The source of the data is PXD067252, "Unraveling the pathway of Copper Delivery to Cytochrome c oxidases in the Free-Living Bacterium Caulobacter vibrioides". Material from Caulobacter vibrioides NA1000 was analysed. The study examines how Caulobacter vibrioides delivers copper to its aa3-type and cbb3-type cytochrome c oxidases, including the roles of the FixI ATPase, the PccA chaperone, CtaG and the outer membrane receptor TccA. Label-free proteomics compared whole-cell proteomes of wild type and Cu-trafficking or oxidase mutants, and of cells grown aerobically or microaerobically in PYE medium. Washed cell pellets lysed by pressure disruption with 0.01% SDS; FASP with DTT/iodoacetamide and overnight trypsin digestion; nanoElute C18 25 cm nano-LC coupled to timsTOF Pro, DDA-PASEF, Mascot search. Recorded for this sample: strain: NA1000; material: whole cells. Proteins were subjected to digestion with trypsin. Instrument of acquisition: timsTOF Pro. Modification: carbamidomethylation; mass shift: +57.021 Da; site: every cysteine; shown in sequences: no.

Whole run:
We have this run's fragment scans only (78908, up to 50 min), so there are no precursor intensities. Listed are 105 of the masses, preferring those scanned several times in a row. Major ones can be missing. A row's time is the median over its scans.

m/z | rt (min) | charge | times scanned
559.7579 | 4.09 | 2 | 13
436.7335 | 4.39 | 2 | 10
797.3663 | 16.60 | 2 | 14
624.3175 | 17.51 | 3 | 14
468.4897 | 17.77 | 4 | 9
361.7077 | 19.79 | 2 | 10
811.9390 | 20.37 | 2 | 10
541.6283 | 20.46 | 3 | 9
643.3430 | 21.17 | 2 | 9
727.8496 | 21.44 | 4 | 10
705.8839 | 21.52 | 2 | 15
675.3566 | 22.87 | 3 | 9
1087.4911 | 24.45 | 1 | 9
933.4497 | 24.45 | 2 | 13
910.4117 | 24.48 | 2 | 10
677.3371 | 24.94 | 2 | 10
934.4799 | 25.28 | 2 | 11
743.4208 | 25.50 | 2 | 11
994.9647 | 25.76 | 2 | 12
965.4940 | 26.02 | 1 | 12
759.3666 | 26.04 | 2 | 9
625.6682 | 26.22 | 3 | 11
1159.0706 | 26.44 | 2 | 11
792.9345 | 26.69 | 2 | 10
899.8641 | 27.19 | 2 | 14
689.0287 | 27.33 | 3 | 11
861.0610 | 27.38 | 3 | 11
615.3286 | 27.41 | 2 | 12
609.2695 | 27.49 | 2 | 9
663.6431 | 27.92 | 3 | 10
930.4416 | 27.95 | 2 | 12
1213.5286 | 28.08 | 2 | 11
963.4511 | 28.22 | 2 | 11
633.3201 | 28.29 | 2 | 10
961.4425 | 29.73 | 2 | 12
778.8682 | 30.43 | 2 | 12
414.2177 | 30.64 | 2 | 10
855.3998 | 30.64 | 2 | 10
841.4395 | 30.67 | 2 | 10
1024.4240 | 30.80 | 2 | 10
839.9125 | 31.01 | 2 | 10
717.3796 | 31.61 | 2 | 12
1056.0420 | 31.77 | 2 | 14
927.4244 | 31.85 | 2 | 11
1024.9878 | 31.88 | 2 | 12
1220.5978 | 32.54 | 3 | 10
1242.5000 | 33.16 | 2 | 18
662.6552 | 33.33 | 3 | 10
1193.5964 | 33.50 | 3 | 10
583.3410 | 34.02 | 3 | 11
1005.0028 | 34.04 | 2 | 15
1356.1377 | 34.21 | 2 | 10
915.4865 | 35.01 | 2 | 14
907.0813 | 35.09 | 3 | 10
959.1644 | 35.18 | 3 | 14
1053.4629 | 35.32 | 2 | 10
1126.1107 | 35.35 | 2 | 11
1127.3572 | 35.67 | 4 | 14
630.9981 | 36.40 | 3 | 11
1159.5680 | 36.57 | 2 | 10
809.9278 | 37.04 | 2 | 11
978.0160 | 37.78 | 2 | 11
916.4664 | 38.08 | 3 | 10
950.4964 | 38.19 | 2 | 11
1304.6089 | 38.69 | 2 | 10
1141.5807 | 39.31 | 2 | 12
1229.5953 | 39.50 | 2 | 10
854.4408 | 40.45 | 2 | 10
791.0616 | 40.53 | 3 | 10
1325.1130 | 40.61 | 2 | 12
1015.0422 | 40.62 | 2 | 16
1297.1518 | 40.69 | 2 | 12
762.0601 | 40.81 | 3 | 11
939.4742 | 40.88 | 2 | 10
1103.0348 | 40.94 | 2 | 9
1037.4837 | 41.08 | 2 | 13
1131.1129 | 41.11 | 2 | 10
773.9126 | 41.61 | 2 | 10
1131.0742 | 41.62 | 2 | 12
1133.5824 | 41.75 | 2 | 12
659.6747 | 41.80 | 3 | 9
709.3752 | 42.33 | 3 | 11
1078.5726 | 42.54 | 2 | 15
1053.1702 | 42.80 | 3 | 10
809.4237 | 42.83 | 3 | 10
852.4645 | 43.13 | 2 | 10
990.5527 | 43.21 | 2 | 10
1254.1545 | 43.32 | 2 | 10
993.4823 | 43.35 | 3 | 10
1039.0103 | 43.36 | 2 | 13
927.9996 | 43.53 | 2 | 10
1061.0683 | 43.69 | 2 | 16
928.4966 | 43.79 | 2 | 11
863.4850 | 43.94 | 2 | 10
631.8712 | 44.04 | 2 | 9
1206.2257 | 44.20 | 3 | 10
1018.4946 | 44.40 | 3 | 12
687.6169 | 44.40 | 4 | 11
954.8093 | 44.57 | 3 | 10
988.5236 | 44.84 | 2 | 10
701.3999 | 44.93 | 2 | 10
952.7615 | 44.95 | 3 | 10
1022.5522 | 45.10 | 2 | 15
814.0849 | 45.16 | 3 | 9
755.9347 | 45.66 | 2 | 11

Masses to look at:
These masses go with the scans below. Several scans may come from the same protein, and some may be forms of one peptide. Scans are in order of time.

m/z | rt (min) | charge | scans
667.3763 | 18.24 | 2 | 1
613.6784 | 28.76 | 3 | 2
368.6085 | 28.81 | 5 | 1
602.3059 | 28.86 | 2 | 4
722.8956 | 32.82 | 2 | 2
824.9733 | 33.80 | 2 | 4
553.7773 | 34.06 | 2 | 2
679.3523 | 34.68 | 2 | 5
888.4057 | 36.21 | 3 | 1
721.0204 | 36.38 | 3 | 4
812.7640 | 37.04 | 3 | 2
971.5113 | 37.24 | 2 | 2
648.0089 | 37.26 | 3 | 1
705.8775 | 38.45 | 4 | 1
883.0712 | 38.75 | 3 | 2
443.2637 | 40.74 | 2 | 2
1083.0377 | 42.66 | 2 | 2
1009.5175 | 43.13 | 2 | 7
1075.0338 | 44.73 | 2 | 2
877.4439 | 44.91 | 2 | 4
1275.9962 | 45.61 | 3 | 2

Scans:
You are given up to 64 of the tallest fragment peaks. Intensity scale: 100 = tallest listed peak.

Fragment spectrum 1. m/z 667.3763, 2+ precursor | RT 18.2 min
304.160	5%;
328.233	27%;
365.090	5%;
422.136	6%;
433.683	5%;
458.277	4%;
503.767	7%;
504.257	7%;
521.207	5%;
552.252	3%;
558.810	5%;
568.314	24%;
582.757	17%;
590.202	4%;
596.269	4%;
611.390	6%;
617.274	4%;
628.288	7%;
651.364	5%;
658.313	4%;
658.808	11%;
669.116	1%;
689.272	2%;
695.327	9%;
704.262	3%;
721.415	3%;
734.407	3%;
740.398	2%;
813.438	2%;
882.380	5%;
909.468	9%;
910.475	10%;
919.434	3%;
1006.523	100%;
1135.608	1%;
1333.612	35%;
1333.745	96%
Annotated peaks:
304.16: y2
596.27: y4
695.33: y5
909.47: y7
1006.52: y8
503.77: y8++
328.23: b3
558.81: y9-H2O++
1333.75: parent
910.48: y7 isotope
First choice: AKKPTLVYEER (prob. 99%)

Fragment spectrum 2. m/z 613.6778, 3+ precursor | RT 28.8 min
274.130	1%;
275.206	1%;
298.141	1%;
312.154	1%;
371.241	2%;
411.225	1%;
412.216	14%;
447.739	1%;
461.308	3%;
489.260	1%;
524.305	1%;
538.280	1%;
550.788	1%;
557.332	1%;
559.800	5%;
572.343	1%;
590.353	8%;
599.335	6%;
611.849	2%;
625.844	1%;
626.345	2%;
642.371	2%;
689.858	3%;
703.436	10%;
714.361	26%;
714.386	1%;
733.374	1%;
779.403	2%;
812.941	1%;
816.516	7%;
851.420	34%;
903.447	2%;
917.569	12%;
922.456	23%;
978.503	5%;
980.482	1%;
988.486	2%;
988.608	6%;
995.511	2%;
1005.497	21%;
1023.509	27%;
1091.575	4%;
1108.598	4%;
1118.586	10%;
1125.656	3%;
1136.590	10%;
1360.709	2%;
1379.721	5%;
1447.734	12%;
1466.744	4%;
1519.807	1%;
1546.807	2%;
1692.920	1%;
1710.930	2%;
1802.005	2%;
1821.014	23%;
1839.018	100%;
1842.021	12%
Annotated peaks:
275.21: y2
461.31: y4
590.35: y5
703.44: y6
816.52: y7
917.57: y8
988.61: y9
1125.66: y10
812.94: y14++
371.24: b3
599.34: b5
714.36: b6
851.42: b7
922.46: b8
1023.51: b9
1136.59: b10
689.86: b12++
733.37: b13++
1692.92: b15
572.34: y5-H2O
611.85: y11-H2O++
1005.50: b9-H2O
1118.59: b10-H2O
559.80: b10-H2O++
1360.71: b12-H2O
1447.73: b13-H2O
1546.81: b14-H2O
995.51: a9
1108.60: a10
1839.02: parent
First choice: TIRPMDHATILESVKK (prob. 99%)

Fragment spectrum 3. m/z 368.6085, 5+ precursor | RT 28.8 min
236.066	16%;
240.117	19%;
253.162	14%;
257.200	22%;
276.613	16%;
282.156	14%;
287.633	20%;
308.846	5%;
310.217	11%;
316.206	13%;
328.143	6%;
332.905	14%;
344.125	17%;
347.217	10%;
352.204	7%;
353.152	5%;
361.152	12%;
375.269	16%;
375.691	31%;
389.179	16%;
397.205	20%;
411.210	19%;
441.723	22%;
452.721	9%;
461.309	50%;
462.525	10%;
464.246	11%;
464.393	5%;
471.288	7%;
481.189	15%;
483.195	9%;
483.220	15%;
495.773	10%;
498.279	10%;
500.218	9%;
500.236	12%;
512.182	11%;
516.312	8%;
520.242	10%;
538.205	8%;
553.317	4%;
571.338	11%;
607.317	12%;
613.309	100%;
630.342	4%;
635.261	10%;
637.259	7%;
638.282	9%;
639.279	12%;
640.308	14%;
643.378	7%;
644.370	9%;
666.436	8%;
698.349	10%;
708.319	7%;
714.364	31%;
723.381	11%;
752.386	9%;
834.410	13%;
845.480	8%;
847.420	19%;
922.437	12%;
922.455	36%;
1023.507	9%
The same neutral mass as scan 2, at another charge and at about the same time. Recurring here: that scan's b6, b8, b9 and y4.
Annotated peaks:
461.31: y4
714.36: b6
922.46: b8
1023.51: b9
452.72: b8-H2O++
First choice: TIRPMDHATILESVKK (prob. 90%)

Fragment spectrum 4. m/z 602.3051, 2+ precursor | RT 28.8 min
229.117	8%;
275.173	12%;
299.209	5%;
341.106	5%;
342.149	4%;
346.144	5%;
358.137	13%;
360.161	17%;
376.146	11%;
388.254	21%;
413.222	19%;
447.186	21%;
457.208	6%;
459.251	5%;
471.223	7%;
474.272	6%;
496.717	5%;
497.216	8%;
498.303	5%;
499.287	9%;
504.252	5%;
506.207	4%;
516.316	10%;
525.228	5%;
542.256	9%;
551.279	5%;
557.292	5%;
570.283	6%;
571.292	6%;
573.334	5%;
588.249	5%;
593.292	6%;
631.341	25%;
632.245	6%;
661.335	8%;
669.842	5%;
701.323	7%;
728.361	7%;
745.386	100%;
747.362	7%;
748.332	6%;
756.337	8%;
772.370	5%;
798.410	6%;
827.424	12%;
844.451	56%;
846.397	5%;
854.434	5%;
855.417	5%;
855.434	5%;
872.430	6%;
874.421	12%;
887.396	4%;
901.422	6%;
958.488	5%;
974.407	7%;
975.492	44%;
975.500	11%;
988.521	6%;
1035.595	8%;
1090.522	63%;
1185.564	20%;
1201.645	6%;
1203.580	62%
Annotated peaks:
275.17: y3
388.25: y4
516.32: y5
631.34: y6
745.39: y7
844.45: y8
975.49: y9
1090.52: y10
229.12: b2
360.16: b3
499.29: y5-NH3
728.36: y7-NH3
827.42: y8-NH3
342.15: b3-H2O
593.29: parent-H2O++
346.14: int. DMV
358.14: int. NDQ
471.22: int. NDQL
First choice: IDMVNDQLAGK (prob. 99%)

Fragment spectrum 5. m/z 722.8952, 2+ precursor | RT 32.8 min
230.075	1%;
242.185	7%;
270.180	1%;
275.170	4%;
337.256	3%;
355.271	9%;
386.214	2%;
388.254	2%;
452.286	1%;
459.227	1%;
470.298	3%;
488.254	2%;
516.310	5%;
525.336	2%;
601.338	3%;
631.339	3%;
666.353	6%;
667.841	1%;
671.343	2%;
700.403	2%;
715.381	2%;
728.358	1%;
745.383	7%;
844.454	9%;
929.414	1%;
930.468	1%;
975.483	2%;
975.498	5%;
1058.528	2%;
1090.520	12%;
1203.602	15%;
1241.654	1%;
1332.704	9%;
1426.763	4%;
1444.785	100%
Compared with scan 4, the neutral mass is about 241.18 Da heavier. Shared peaks include that scan's y3, y4, y5, y6, y7, y8, y9 and y10. Shifted by that mass: that scan's b2 to 470.30 (b4 here), b3 to 601.34 (b5 here).
Annotated peaks:
275.17: y3
388.25: y4
516.31: y5
631.34: y6
745.38: y7
844.45: y8
975.50: y9
488.25: y9++
1090.52: y10
1203.60: y11
666.35: y12++
242.19: b2
355.27: b3
470.30: b4
601.34: b5
700.40: b6
1241.65: b11
728.36: y7-NH3
337.26: b3-H2O
452.29: b4-H2O
1444.79: parent
230.08: int. ND
459.23: int. IDMV
First choice: LKIDMVNDQLAGK (prob. 99%)

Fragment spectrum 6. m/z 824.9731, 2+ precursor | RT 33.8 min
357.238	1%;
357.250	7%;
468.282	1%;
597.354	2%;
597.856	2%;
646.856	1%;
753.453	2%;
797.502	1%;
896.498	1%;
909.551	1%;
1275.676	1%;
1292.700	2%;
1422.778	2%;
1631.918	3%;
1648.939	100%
Annotated peaks:
357.25: y3
753.45: y7
909.55: y8
597.35: y11++
1422.78: y13
896.50: b8
1292.70: b12
646.86: b12++
468.28: y4-H2O
1275.68: b12-NH3
1648.94: parent
597.86: y11++ isotope
First choice: LLNDNGLRPAVEPLK (prob. 90%)

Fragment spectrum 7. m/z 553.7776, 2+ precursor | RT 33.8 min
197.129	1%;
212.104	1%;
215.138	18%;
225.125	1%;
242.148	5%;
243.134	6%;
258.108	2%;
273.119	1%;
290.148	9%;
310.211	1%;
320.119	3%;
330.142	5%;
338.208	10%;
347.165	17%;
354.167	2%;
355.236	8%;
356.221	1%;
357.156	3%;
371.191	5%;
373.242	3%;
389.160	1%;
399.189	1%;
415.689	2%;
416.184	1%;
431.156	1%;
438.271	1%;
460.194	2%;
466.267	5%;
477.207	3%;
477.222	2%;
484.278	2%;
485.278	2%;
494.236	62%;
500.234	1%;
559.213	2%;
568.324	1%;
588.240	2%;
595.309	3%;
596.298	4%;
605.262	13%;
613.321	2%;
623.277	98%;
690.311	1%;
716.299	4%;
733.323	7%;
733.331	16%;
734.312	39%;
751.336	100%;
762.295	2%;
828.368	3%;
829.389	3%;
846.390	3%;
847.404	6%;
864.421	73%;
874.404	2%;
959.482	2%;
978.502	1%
Annotated peaks:
290.15: y2
347.17: y3
494.24: y4
623.28: y5
751.34: y6
864.42: y7
243.13: b2
356.22: b3
484.28: b4
613.32: b5
273.12: y2-NH3
330.14: y3-NH3
477.21: y4-NH3
605.26: y5-H2O
733.32: y6-H2O
734.31: y6-NH3
847.40: y7-NH3
959.48: y8-H2O
225.13: b2-H2O
338.21: b3-H2O
466.27: b4-H2O
595.31: b5-H2O
596.30: b5-NH3
215.14: a2
242.15: int. LQ
258.11: int. QE
355.24: int. LLQ
371.19: int. LQE
First choice: ELLQEFGDR (prob. 99%)

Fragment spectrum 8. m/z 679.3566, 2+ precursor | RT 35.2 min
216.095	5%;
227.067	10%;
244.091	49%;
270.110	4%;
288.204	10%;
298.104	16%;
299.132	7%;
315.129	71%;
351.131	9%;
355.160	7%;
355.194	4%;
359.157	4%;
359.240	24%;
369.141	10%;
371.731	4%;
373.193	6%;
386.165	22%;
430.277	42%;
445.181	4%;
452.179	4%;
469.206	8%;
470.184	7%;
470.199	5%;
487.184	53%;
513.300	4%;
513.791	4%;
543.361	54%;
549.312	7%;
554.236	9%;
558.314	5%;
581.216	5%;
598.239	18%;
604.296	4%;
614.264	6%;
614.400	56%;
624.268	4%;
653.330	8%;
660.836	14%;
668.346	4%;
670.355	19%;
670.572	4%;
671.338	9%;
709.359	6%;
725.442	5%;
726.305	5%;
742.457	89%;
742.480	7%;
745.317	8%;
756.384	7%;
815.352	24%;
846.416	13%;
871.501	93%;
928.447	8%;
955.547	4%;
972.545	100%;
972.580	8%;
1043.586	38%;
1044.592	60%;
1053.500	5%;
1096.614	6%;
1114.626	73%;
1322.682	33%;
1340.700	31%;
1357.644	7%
Annotated peaks:
288.20: y2
359.24: y3
430.28: y4
543.36: y5
614.40: y6
742.46: y7
371.73: y7++
871.50: y8
972.55: y9
1043.59: y10
1114.63: y11
244.09: b2
315.13: b3
386.17: b4
815.35: b8
928.45: b9
1096.61: y11-H2O
227.07: b2-NH3
298.10: b3-NH3
369.14: b4-NH3
469.21: b5-H2O
470.18: b5-NH3
598.24: b6-H2O
726.31: b7-H2O
216.10: a2
670.36: parent-H2O++
359.16: int. TEQ
First choice: DQAATEQALAALR (prob. 99%)

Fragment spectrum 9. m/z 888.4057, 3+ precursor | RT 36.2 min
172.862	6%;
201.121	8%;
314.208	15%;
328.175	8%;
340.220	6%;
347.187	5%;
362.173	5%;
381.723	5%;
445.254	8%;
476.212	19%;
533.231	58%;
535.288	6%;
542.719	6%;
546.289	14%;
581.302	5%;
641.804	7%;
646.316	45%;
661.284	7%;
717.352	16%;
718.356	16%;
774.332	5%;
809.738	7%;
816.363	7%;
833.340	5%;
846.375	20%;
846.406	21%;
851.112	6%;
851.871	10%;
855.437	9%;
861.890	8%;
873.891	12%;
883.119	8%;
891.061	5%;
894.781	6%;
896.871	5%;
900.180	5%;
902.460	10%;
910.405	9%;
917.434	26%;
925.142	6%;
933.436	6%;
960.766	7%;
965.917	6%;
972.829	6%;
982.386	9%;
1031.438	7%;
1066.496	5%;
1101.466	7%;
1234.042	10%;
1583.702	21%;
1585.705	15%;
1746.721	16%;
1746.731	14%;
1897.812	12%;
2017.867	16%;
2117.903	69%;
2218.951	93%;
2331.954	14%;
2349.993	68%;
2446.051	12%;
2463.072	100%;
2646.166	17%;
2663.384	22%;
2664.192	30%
Annotated peaks:
476.21: y4
533.23: y5
646.32: y6
717.35: y7
846.41: y8
917.43: y9
1897.81: y17
2117.90: y19
2218.95: y20
2349.99: y21
2463.07: y22
201.12: b2
314.21: b3
445.25: b4
546.29: b5
1583.70: b14
873.89: b15++
2017.87: b18
1101.47: y20-NH3++
2331.95: y21-H2O
2446.05: y22-NH3
First choice: SILMTGYAHYM(ox)GNQYAEAIGDADR (prob. 98%)

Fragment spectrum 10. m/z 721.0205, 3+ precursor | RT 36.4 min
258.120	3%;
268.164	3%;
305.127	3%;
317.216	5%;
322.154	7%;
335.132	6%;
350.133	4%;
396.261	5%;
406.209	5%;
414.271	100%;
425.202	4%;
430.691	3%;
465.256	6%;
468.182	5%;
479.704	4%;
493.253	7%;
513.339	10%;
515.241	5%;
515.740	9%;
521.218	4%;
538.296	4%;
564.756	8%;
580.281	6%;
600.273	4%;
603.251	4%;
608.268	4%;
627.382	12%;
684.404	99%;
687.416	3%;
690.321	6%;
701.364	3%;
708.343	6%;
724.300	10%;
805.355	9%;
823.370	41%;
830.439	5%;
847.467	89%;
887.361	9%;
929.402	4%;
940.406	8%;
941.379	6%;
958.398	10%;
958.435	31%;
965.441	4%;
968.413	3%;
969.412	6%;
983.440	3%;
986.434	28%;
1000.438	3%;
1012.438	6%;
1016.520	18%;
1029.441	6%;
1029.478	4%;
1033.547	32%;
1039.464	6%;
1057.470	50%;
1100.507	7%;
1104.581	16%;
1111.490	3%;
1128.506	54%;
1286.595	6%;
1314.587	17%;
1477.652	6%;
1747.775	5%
Annotated peaks:
317.22: y3
414.27: y4
513.34: y5
627.38: y6
684.40: y7
847.47: y8
1033.55: y9
1104.58: y10
493.25: b5
580.28: b6
708.34: b7
823.37: b8
986.43: b9
1057.47: b10
1128.51: b11
564.76: b11++
1314.59: b12
1477.65: b13
1747.78: b16
396.26: y4-H2O
830.44: y8-NH3
1016.52: y9-NH3
805.36: b8-H2O
968.41: b9-H2O
969.41: b9-NH3
1039.46: b10-H2O
1111.49: b11-NH3
465.26: a5
958.44: a9
1029.48: a10
1100.51: a11
1286.60: a12
268.16: int. PGL
335.13: int. YGN
350.13: int. DYA
468.18: int. HSQD
521.22: int. WYGN
First choice: VGAQHSQDYAAWYGNVPGLK (prob. 99%)

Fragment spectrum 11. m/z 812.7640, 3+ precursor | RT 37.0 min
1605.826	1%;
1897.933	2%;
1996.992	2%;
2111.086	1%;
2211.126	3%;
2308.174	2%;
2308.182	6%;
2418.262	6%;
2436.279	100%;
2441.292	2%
Annotated peaks:
1605.83: y14
1897.93: y16
1996.99: y17
2211.13: y19
2308.18: y20
2436.28: parent
First choice: KPTLVYEERPVELLYSTGADR (prob. 90%)

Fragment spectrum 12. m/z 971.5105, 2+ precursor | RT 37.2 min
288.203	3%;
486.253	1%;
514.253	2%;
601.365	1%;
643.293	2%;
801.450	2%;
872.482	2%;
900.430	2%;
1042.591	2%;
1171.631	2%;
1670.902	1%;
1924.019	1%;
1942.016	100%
Annotated peaks:
288.20: y2
601.37: y5
801.45: y7
872.48: y8
1042.59: y10
1171.63: y11
1670.90: y15
514.25: b5
643.29: b6
900.43: b8
486.25: a5
1942.02: parent
First choice: AAEELEKEGIAAEVVDLR (prob. 90%)

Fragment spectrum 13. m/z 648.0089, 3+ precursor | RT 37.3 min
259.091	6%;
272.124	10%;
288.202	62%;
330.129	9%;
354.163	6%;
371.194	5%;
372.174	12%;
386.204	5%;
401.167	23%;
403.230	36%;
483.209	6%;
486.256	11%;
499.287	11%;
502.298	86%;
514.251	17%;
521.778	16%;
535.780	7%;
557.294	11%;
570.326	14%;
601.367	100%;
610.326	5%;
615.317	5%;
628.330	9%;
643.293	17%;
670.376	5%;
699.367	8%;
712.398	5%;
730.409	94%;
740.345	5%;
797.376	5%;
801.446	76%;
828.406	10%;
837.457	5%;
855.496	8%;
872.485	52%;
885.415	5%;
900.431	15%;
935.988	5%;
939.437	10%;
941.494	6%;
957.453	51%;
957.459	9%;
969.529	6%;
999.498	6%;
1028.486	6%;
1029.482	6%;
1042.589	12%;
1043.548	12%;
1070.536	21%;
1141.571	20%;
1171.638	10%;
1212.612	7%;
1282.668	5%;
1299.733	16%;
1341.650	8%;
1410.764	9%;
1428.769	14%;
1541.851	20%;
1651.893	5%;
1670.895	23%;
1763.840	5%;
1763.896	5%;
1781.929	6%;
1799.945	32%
Same neutral mass as scan 12, in a different charge state and at about the same time. The peaks in common include scan 12's b8, y2, y5, y7, y8, y10, y11 and y15.
Annotated peaks:
288.20: y2
403.23: y3
502.30: y4
601.37: y5
730.41: y6
801.45: y7
872.49: y8
1042.59: y10
1171.64: y11
1299.73: y12
1428.77: y13
1541.85: y14
1670.90: y15
1799.95: y16
935.99: y17++
272.12: b3
401.17: b4
514.25: b5
643.29: b6
900.43: b8
957.45: b9
1070.54: b10
1141.57: b11
1212.61: b12
1341.65: b13
712.40: y6-H2O
1410.76: y13-H2O
1781.93: y16-H2O
939.44: b9-H2O
486.26: a5
259.09: int. EE
330.13: int. AEE
354.16: int. EEL-H2O
371.19: int. EGIA
372.17: int. EEL
First choice: AAEELEKEGIAAEVVDLR (prob. 99%)

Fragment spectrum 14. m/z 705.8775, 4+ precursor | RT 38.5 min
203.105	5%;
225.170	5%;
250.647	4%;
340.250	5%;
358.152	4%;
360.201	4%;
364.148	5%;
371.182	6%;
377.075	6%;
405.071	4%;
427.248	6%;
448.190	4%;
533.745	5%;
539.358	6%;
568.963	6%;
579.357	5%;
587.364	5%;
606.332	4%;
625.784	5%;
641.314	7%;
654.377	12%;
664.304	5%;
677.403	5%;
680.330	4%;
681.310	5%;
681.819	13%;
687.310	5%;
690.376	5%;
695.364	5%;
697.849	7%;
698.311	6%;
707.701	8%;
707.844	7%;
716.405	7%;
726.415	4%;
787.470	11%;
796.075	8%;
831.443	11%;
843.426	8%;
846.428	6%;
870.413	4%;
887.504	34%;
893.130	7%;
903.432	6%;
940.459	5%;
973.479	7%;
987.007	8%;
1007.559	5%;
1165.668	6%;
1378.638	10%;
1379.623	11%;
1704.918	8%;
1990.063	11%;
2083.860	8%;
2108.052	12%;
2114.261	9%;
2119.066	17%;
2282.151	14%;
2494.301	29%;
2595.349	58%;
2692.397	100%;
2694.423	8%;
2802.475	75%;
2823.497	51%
Relative to scan 11, this peptide measures about 384.21 Da heavier. Moved by the same mass: that scan's y14 to 1990.06 (y17 here), y16 to 2282.15 (y19 here), y19 to 2595.35 (y22 here), y20 to 2692.40 (y23 here).
Annotated peaks:
690.38: y12++
1704.92: y15
568.96: y15+++
1990.06: y17
2119.07: y18
2282.15: y19
2494.30: y21
2595.35: y22
2692.40: y23
539.36: b5
973.48: y9-NH3
987.01: y17-NH3++
First choice: KPTLVYEERPVELLYSTGADRLDR (prob. 90%)

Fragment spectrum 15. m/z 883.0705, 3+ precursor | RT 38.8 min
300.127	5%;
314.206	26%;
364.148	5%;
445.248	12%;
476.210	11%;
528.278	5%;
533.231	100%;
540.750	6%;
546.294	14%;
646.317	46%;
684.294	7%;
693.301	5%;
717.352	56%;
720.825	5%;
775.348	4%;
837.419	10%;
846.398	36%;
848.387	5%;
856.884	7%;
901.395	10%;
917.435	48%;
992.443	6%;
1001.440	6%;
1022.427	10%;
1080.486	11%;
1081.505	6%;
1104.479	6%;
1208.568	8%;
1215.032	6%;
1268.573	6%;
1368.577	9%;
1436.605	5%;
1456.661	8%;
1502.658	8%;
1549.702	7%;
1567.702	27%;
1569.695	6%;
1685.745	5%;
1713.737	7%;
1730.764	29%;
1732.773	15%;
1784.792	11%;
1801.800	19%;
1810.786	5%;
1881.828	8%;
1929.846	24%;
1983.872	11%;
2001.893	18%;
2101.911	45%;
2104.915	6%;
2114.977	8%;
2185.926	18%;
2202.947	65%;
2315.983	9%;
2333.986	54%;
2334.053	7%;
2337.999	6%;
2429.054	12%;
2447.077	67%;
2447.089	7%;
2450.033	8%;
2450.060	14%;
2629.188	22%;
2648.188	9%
Compared with scan 9, the neutral mass is about 16.01 Da lighter. Recurring here: scan 9's b4, b5, y4, y5, y6, y7, y8 and y9. Shifted by that mass: scan 9's b14 to 1567.70, b18 to 2001.89, y17 to 1881.83, y19 to 2101.91, y20 to 2202.95.
Annotated peaks:
476.21: y4
533.23: y5
646.32: y6
717.35: y7
846.40: y8
917.44: y9
1080.49: y10
540.75: y10++
1208.57: y11
1810.79: y16
1881.83: y17
2101.91: y19
2202.95: y20
2333.99: y21
2447.08: y22
314.21: b3
445.25: b4
546.29: b5
837.42: b8
1268.57: b11
1567.70: b14
1730.76: b15
1801.80: b16
901.40: b16++
2001.89: b18
1001.44: b18++
2114.98: b19
2185.93: y20-NH3
2315.98: y21-H2O
2429.05: y22-H2O
1215.03: y22-H2O++
528.28: b5-H2O
1549.70: b14-H2O
775.35: b14-H2O++
1713.74: b15-NH3
856.88: b15-H2O++
1784.79: b16-NH3
1983.87: b18-H2O
992.44: b18-H2O++
300.13: int. GNQ
364.15: int. YAE
First choice: SILMTGYAHYMGNQYAEAIGDADR (prob. 99%)

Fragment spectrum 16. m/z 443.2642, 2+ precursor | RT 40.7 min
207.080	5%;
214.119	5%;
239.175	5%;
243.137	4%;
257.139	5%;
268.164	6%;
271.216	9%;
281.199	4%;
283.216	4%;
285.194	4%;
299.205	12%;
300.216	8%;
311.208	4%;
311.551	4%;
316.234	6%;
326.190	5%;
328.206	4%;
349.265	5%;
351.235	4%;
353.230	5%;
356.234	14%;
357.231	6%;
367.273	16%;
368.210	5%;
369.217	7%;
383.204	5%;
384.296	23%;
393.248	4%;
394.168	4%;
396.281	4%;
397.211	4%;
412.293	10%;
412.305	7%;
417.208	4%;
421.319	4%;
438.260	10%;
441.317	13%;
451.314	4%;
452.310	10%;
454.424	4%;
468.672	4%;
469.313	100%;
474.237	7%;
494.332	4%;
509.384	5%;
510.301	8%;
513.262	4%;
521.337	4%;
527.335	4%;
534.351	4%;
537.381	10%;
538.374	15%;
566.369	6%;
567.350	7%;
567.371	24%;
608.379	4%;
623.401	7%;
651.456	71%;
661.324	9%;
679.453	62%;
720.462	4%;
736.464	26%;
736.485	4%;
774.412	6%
Annotated peaks:
207.08: y2
474.24: y5
299.21: b3
412.29: b4
469.31: b5
566.37: b6
679.45: b7
736.46: b8
281.20: b3-H2O
271.22: a3
384.30: a4
441.32: a5
538.37: a6
651.46: a7
268.16: int. LGP
First choice: KGLLGPLGM (prob. 99%)

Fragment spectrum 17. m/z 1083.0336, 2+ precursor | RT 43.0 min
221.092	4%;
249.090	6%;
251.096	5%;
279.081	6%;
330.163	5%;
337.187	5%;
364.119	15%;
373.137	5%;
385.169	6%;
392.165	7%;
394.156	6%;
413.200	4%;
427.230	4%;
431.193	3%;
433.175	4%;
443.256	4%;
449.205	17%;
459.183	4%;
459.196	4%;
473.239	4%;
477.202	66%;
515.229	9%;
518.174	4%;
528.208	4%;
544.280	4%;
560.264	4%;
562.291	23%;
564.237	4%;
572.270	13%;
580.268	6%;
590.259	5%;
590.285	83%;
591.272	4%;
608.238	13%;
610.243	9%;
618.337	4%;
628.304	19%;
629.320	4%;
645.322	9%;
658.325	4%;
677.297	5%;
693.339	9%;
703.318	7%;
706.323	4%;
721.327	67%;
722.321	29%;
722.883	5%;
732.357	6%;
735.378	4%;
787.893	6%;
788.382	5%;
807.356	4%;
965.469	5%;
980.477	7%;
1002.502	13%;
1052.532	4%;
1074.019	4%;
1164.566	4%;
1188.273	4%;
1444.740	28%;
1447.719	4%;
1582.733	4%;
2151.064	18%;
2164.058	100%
Annotated peaks:
618.34: y6
1444.74: y14
722.88: y14++
788.38: y15++
249.09: b2
364.12: b3
477.20: b4
590.29: b5
721.33: b6
1002.50: b9
459.20: b4-H2O
572.27: b5-H2O
703.32: b6-H2O
221.09: a2
449.21: a4
562.29: a5
1074.02: parent-H2O++
First choice: M(ox)TDILMPALSPTMEEGTLAK (prob. 90%)

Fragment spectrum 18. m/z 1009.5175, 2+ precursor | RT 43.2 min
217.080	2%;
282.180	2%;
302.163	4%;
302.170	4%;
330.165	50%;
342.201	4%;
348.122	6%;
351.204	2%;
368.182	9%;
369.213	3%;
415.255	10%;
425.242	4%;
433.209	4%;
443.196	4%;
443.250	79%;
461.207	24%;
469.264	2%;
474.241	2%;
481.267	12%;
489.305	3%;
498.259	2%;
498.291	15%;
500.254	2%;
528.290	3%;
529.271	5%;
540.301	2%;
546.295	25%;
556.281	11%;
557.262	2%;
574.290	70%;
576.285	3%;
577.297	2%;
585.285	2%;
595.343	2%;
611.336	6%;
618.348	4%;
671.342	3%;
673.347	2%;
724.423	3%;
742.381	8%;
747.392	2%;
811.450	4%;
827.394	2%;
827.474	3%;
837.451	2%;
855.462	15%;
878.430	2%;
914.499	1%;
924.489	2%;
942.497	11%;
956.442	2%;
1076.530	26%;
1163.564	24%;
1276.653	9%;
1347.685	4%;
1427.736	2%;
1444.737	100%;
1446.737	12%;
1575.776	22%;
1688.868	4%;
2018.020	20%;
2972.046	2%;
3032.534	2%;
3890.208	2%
Against scan 17, the neutral mass is about 147.03 Da lighter. Recurring here: scan 17's y6 and y14. Shifted by that mass: that scan's b3 to 217.08 (b2 here), b4 to 330.17 (b3 here), b5 to 443.25 (b4 here), b6 to 574.29 (b5 here), b9 to 855.46 (b8 here).
Annotated peaks:
489.31: y5
618.35: y6
747.39: y7
878.43: y8
1076.53: y10
1163.56: y11
1276.65: y12
1347.69: y13
1444.74: y14
1575.78: y15
1688.87: y16
217.08: b2
330.17: b3
443.25: b4
574.29: b5
671.34: b6
742.38: b7
855.46: b8
942.50: b9
415.26: y4-NH3
425.24: b4-H2O
556.28: b5-H2O
837.45: b8-H2O
924.49: b9-H2O
302.17: a3
546.30: a5
827.47: a8
914.50: a9
2018.02: parent
282.18: int. PAL
342.20: int. DIL
369.21: int. PALS
First choice: TDILMPALSPTMEEGTLAK (prob. 99%)

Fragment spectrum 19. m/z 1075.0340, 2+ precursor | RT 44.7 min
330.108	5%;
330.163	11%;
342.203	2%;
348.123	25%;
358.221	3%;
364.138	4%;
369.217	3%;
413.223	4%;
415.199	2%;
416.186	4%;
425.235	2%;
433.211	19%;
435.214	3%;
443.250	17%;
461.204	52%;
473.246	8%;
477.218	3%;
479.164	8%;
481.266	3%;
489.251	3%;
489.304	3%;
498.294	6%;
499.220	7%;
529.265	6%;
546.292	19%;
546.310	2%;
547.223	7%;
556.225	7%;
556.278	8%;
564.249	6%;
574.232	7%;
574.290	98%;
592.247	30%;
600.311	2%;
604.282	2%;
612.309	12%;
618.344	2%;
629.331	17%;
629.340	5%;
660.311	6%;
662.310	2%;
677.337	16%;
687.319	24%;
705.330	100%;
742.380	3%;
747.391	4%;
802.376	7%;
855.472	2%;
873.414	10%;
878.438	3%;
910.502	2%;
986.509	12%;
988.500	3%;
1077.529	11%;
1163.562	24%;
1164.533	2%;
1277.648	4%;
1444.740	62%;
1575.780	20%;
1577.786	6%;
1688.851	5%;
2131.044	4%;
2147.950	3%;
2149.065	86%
Against scan 17, the neutral mass is about 16.00 Da lighter. Recurring here: that scan's y6 and y14. Shifted by that mass: that scan's b3 to 348.12, b4 to 461.20, b5 to 574.29, b6 to 705.33, b9 to 986.51.
Annotated peaks:
489.30: y5
618.34: y6
747.39: y7
878.44: y8
1163.56: y11
1444.74: y14
1575.78: y15
1688.85: y16
348.12: b3
461.20: b4
574.29: b5
705.33: b6
802.38: b7
873.41: b8
986.51: b9
330.11: b3-H2O
556.28: b5-H2O
687.32: b6-H2O
433.21: a4
546.29: a5
677.34: a6
2149.07: parent
330.16: int. TDI
342.20: int. DIL
413.22: int. LMPA
443.25: int. TDIL
473.25: int. DILM
First choice: MTDILMPALSPTMEEGTLAK (prob. 99%)

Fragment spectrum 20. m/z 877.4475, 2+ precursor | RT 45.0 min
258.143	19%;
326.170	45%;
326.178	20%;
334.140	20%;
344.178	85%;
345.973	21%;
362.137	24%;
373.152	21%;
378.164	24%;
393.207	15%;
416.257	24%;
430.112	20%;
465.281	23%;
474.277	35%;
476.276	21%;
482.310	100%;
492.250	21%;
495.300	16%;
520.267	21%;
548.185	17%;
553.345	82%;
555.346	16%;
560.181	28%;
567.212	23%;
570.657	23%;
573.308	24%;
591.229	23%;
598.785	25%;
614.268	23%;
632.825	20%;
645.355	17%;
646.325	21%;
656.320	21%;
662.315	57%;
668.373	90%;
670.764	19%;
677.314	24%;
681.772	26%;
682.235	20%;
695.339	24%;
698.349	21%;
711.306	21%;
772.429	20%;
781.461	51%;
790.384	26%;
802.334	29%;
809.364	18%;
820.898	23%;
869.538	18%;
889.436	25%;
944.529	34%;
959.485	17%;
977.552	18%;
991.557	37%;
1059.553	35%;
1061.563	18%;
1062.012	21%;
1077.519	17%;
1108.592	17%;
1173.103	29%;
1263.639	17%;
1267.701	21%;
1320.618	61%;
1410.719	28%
Annotated peaks:
482.31: y4
553.35: y5
668.37: y6
781.46: y7
944.53: y8
1059.55: y9
1263.64: y11
1410.72: y12
820.90: y14++
344.18: b3
695.34: b6
465.28: y4-NH3
326.17: b3-H2O
334.14: int. EFG
378.16: int. TEF
First choice: ITEFGFDYLDAPPLR (prob. 99%)

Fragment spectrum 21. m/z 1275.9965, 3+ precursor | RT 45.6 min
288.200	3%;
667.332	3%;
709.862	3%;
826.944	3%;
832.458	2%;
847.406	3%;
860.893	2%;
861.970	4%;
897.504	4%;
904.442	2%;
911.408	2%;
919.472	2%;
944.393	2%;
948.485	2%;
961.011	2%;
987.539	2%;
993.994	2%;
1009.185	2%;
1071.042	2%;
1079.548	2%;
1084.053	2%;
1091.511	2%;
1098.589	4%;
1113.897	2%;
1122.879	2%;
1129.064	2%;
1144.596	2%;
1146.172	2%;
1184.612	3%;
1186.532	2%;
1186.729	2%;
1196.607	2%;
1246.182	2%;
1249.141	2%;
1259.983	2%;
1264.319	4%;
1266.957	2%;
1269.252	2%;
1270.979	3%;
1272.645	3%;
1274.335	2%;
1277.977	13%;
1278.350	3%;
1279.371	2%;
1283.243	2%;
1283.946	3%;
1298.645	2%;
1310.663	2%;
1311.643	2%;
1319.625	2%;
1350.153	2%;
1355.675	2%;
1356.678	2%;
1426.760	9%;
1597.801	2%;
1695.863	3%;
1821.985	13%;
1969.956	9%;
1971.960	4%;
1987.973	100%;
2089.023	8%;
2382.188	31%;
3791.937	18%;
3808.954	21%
Annotated peaks: none
First choice: not identified

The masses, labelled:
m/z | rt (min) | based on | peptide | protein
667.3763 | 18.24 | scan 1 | AKKPTLVYEER | bamD
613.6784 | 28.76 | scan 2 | TIRPMDHATILESVKK | Pyruvate dehydrogenase E1 component subunit beta (A0A0H3C950)
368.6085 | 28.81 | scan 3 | TIRPMDHATILESVKK | Pyruvate dehydrogenase E1 component subunit beta (A0A0H3C950)
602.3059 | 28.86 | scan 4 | IDMVNDQLAGK | bamD
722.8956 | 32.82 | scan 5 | LKIDMVNDQLAGK | bamD
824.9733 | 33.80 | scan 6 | LLNDNGLRPAVEPLK | bamD
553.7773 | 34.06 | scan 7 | ELLQEFGDR | Pyruvate dehydrogenase E1 component subunit beta (A0A0H3C950)
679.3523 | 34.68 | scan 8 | DQAATEQALAALR | bamD
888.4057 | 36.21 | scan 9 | SILMTGYAHYM(ox)GNQYAEAIGDADR | bamD
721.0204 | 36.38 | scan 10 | VGAQHSQDYAAWYGNVPGLK | Pyruvate dehydrogenase E1 component subunit beta (A0A0H3C950)
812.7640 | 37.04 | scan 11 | KPTLVYEERPVELLYSTGADR | bamD
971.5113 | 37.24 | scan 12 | AAEELEKEGIAAEVVDLR | Pyruvate dehydrogenase E1 component subunit beta (A0A0H3C950)
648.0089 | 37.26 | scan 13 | AAEELEKEGIAAEVVDLR | Pyruvate dehydrogenase E1 component subunit beta (A0A0H3C950)
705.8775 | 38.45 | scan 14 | KPTLVYEERPVELLYSTGADRLDR | bamD
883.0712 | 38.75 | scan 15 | SILMTGYAHYMGNQYAEAIGDADR | bamD
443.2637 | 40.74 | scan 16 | KGLLGPLGM | bamD
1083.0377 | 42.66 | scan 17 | M(ox)TDILMPALSPTMEEGTLAK | Pyruvate dehydrogenase E1 component subunit beta (A0A0H3C950)
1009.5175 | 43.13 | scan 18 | TDILMPALSPTMEEGTLAK | Pyruvate dehydrogenase E1 component subunit beta (A0A0H3C950)
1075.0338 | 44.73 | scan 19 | MTDILMPALSPTMEEGTLAK | Pyruvate dehydrogenase E1 component subunit beta (A0A0H3C950)
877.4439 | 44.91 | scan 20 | ITEFGFDYLDAPPLR | Pyruvate dehydrogenase E1 component subunit beta (A0A0H3C950)
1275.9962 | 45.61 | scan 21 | unlabelled | -

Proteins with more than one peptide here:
- Scans 1, 4, 5, 6, 8, 9, 11, 14, 15 and 16: 9 peptides of Outer membrane protein assembly factor BamD (bamD, Q9A6U9). These scans cover residues 29-54, 80-103, 135-147, 164-176, 253-267 and 297-305 of its 305 residues.
- Scans 2, 3, 7, 10, 12, 13, 17, 18, 19 and 20: 7 peptides of Pyruvate dehydrogenase E1 component subunit beta (CCNA_01800, A0A0H3C950). These scans cover residues 1-20, 167-175, 249-268, 344-377 and 401-415 of its 450 residues.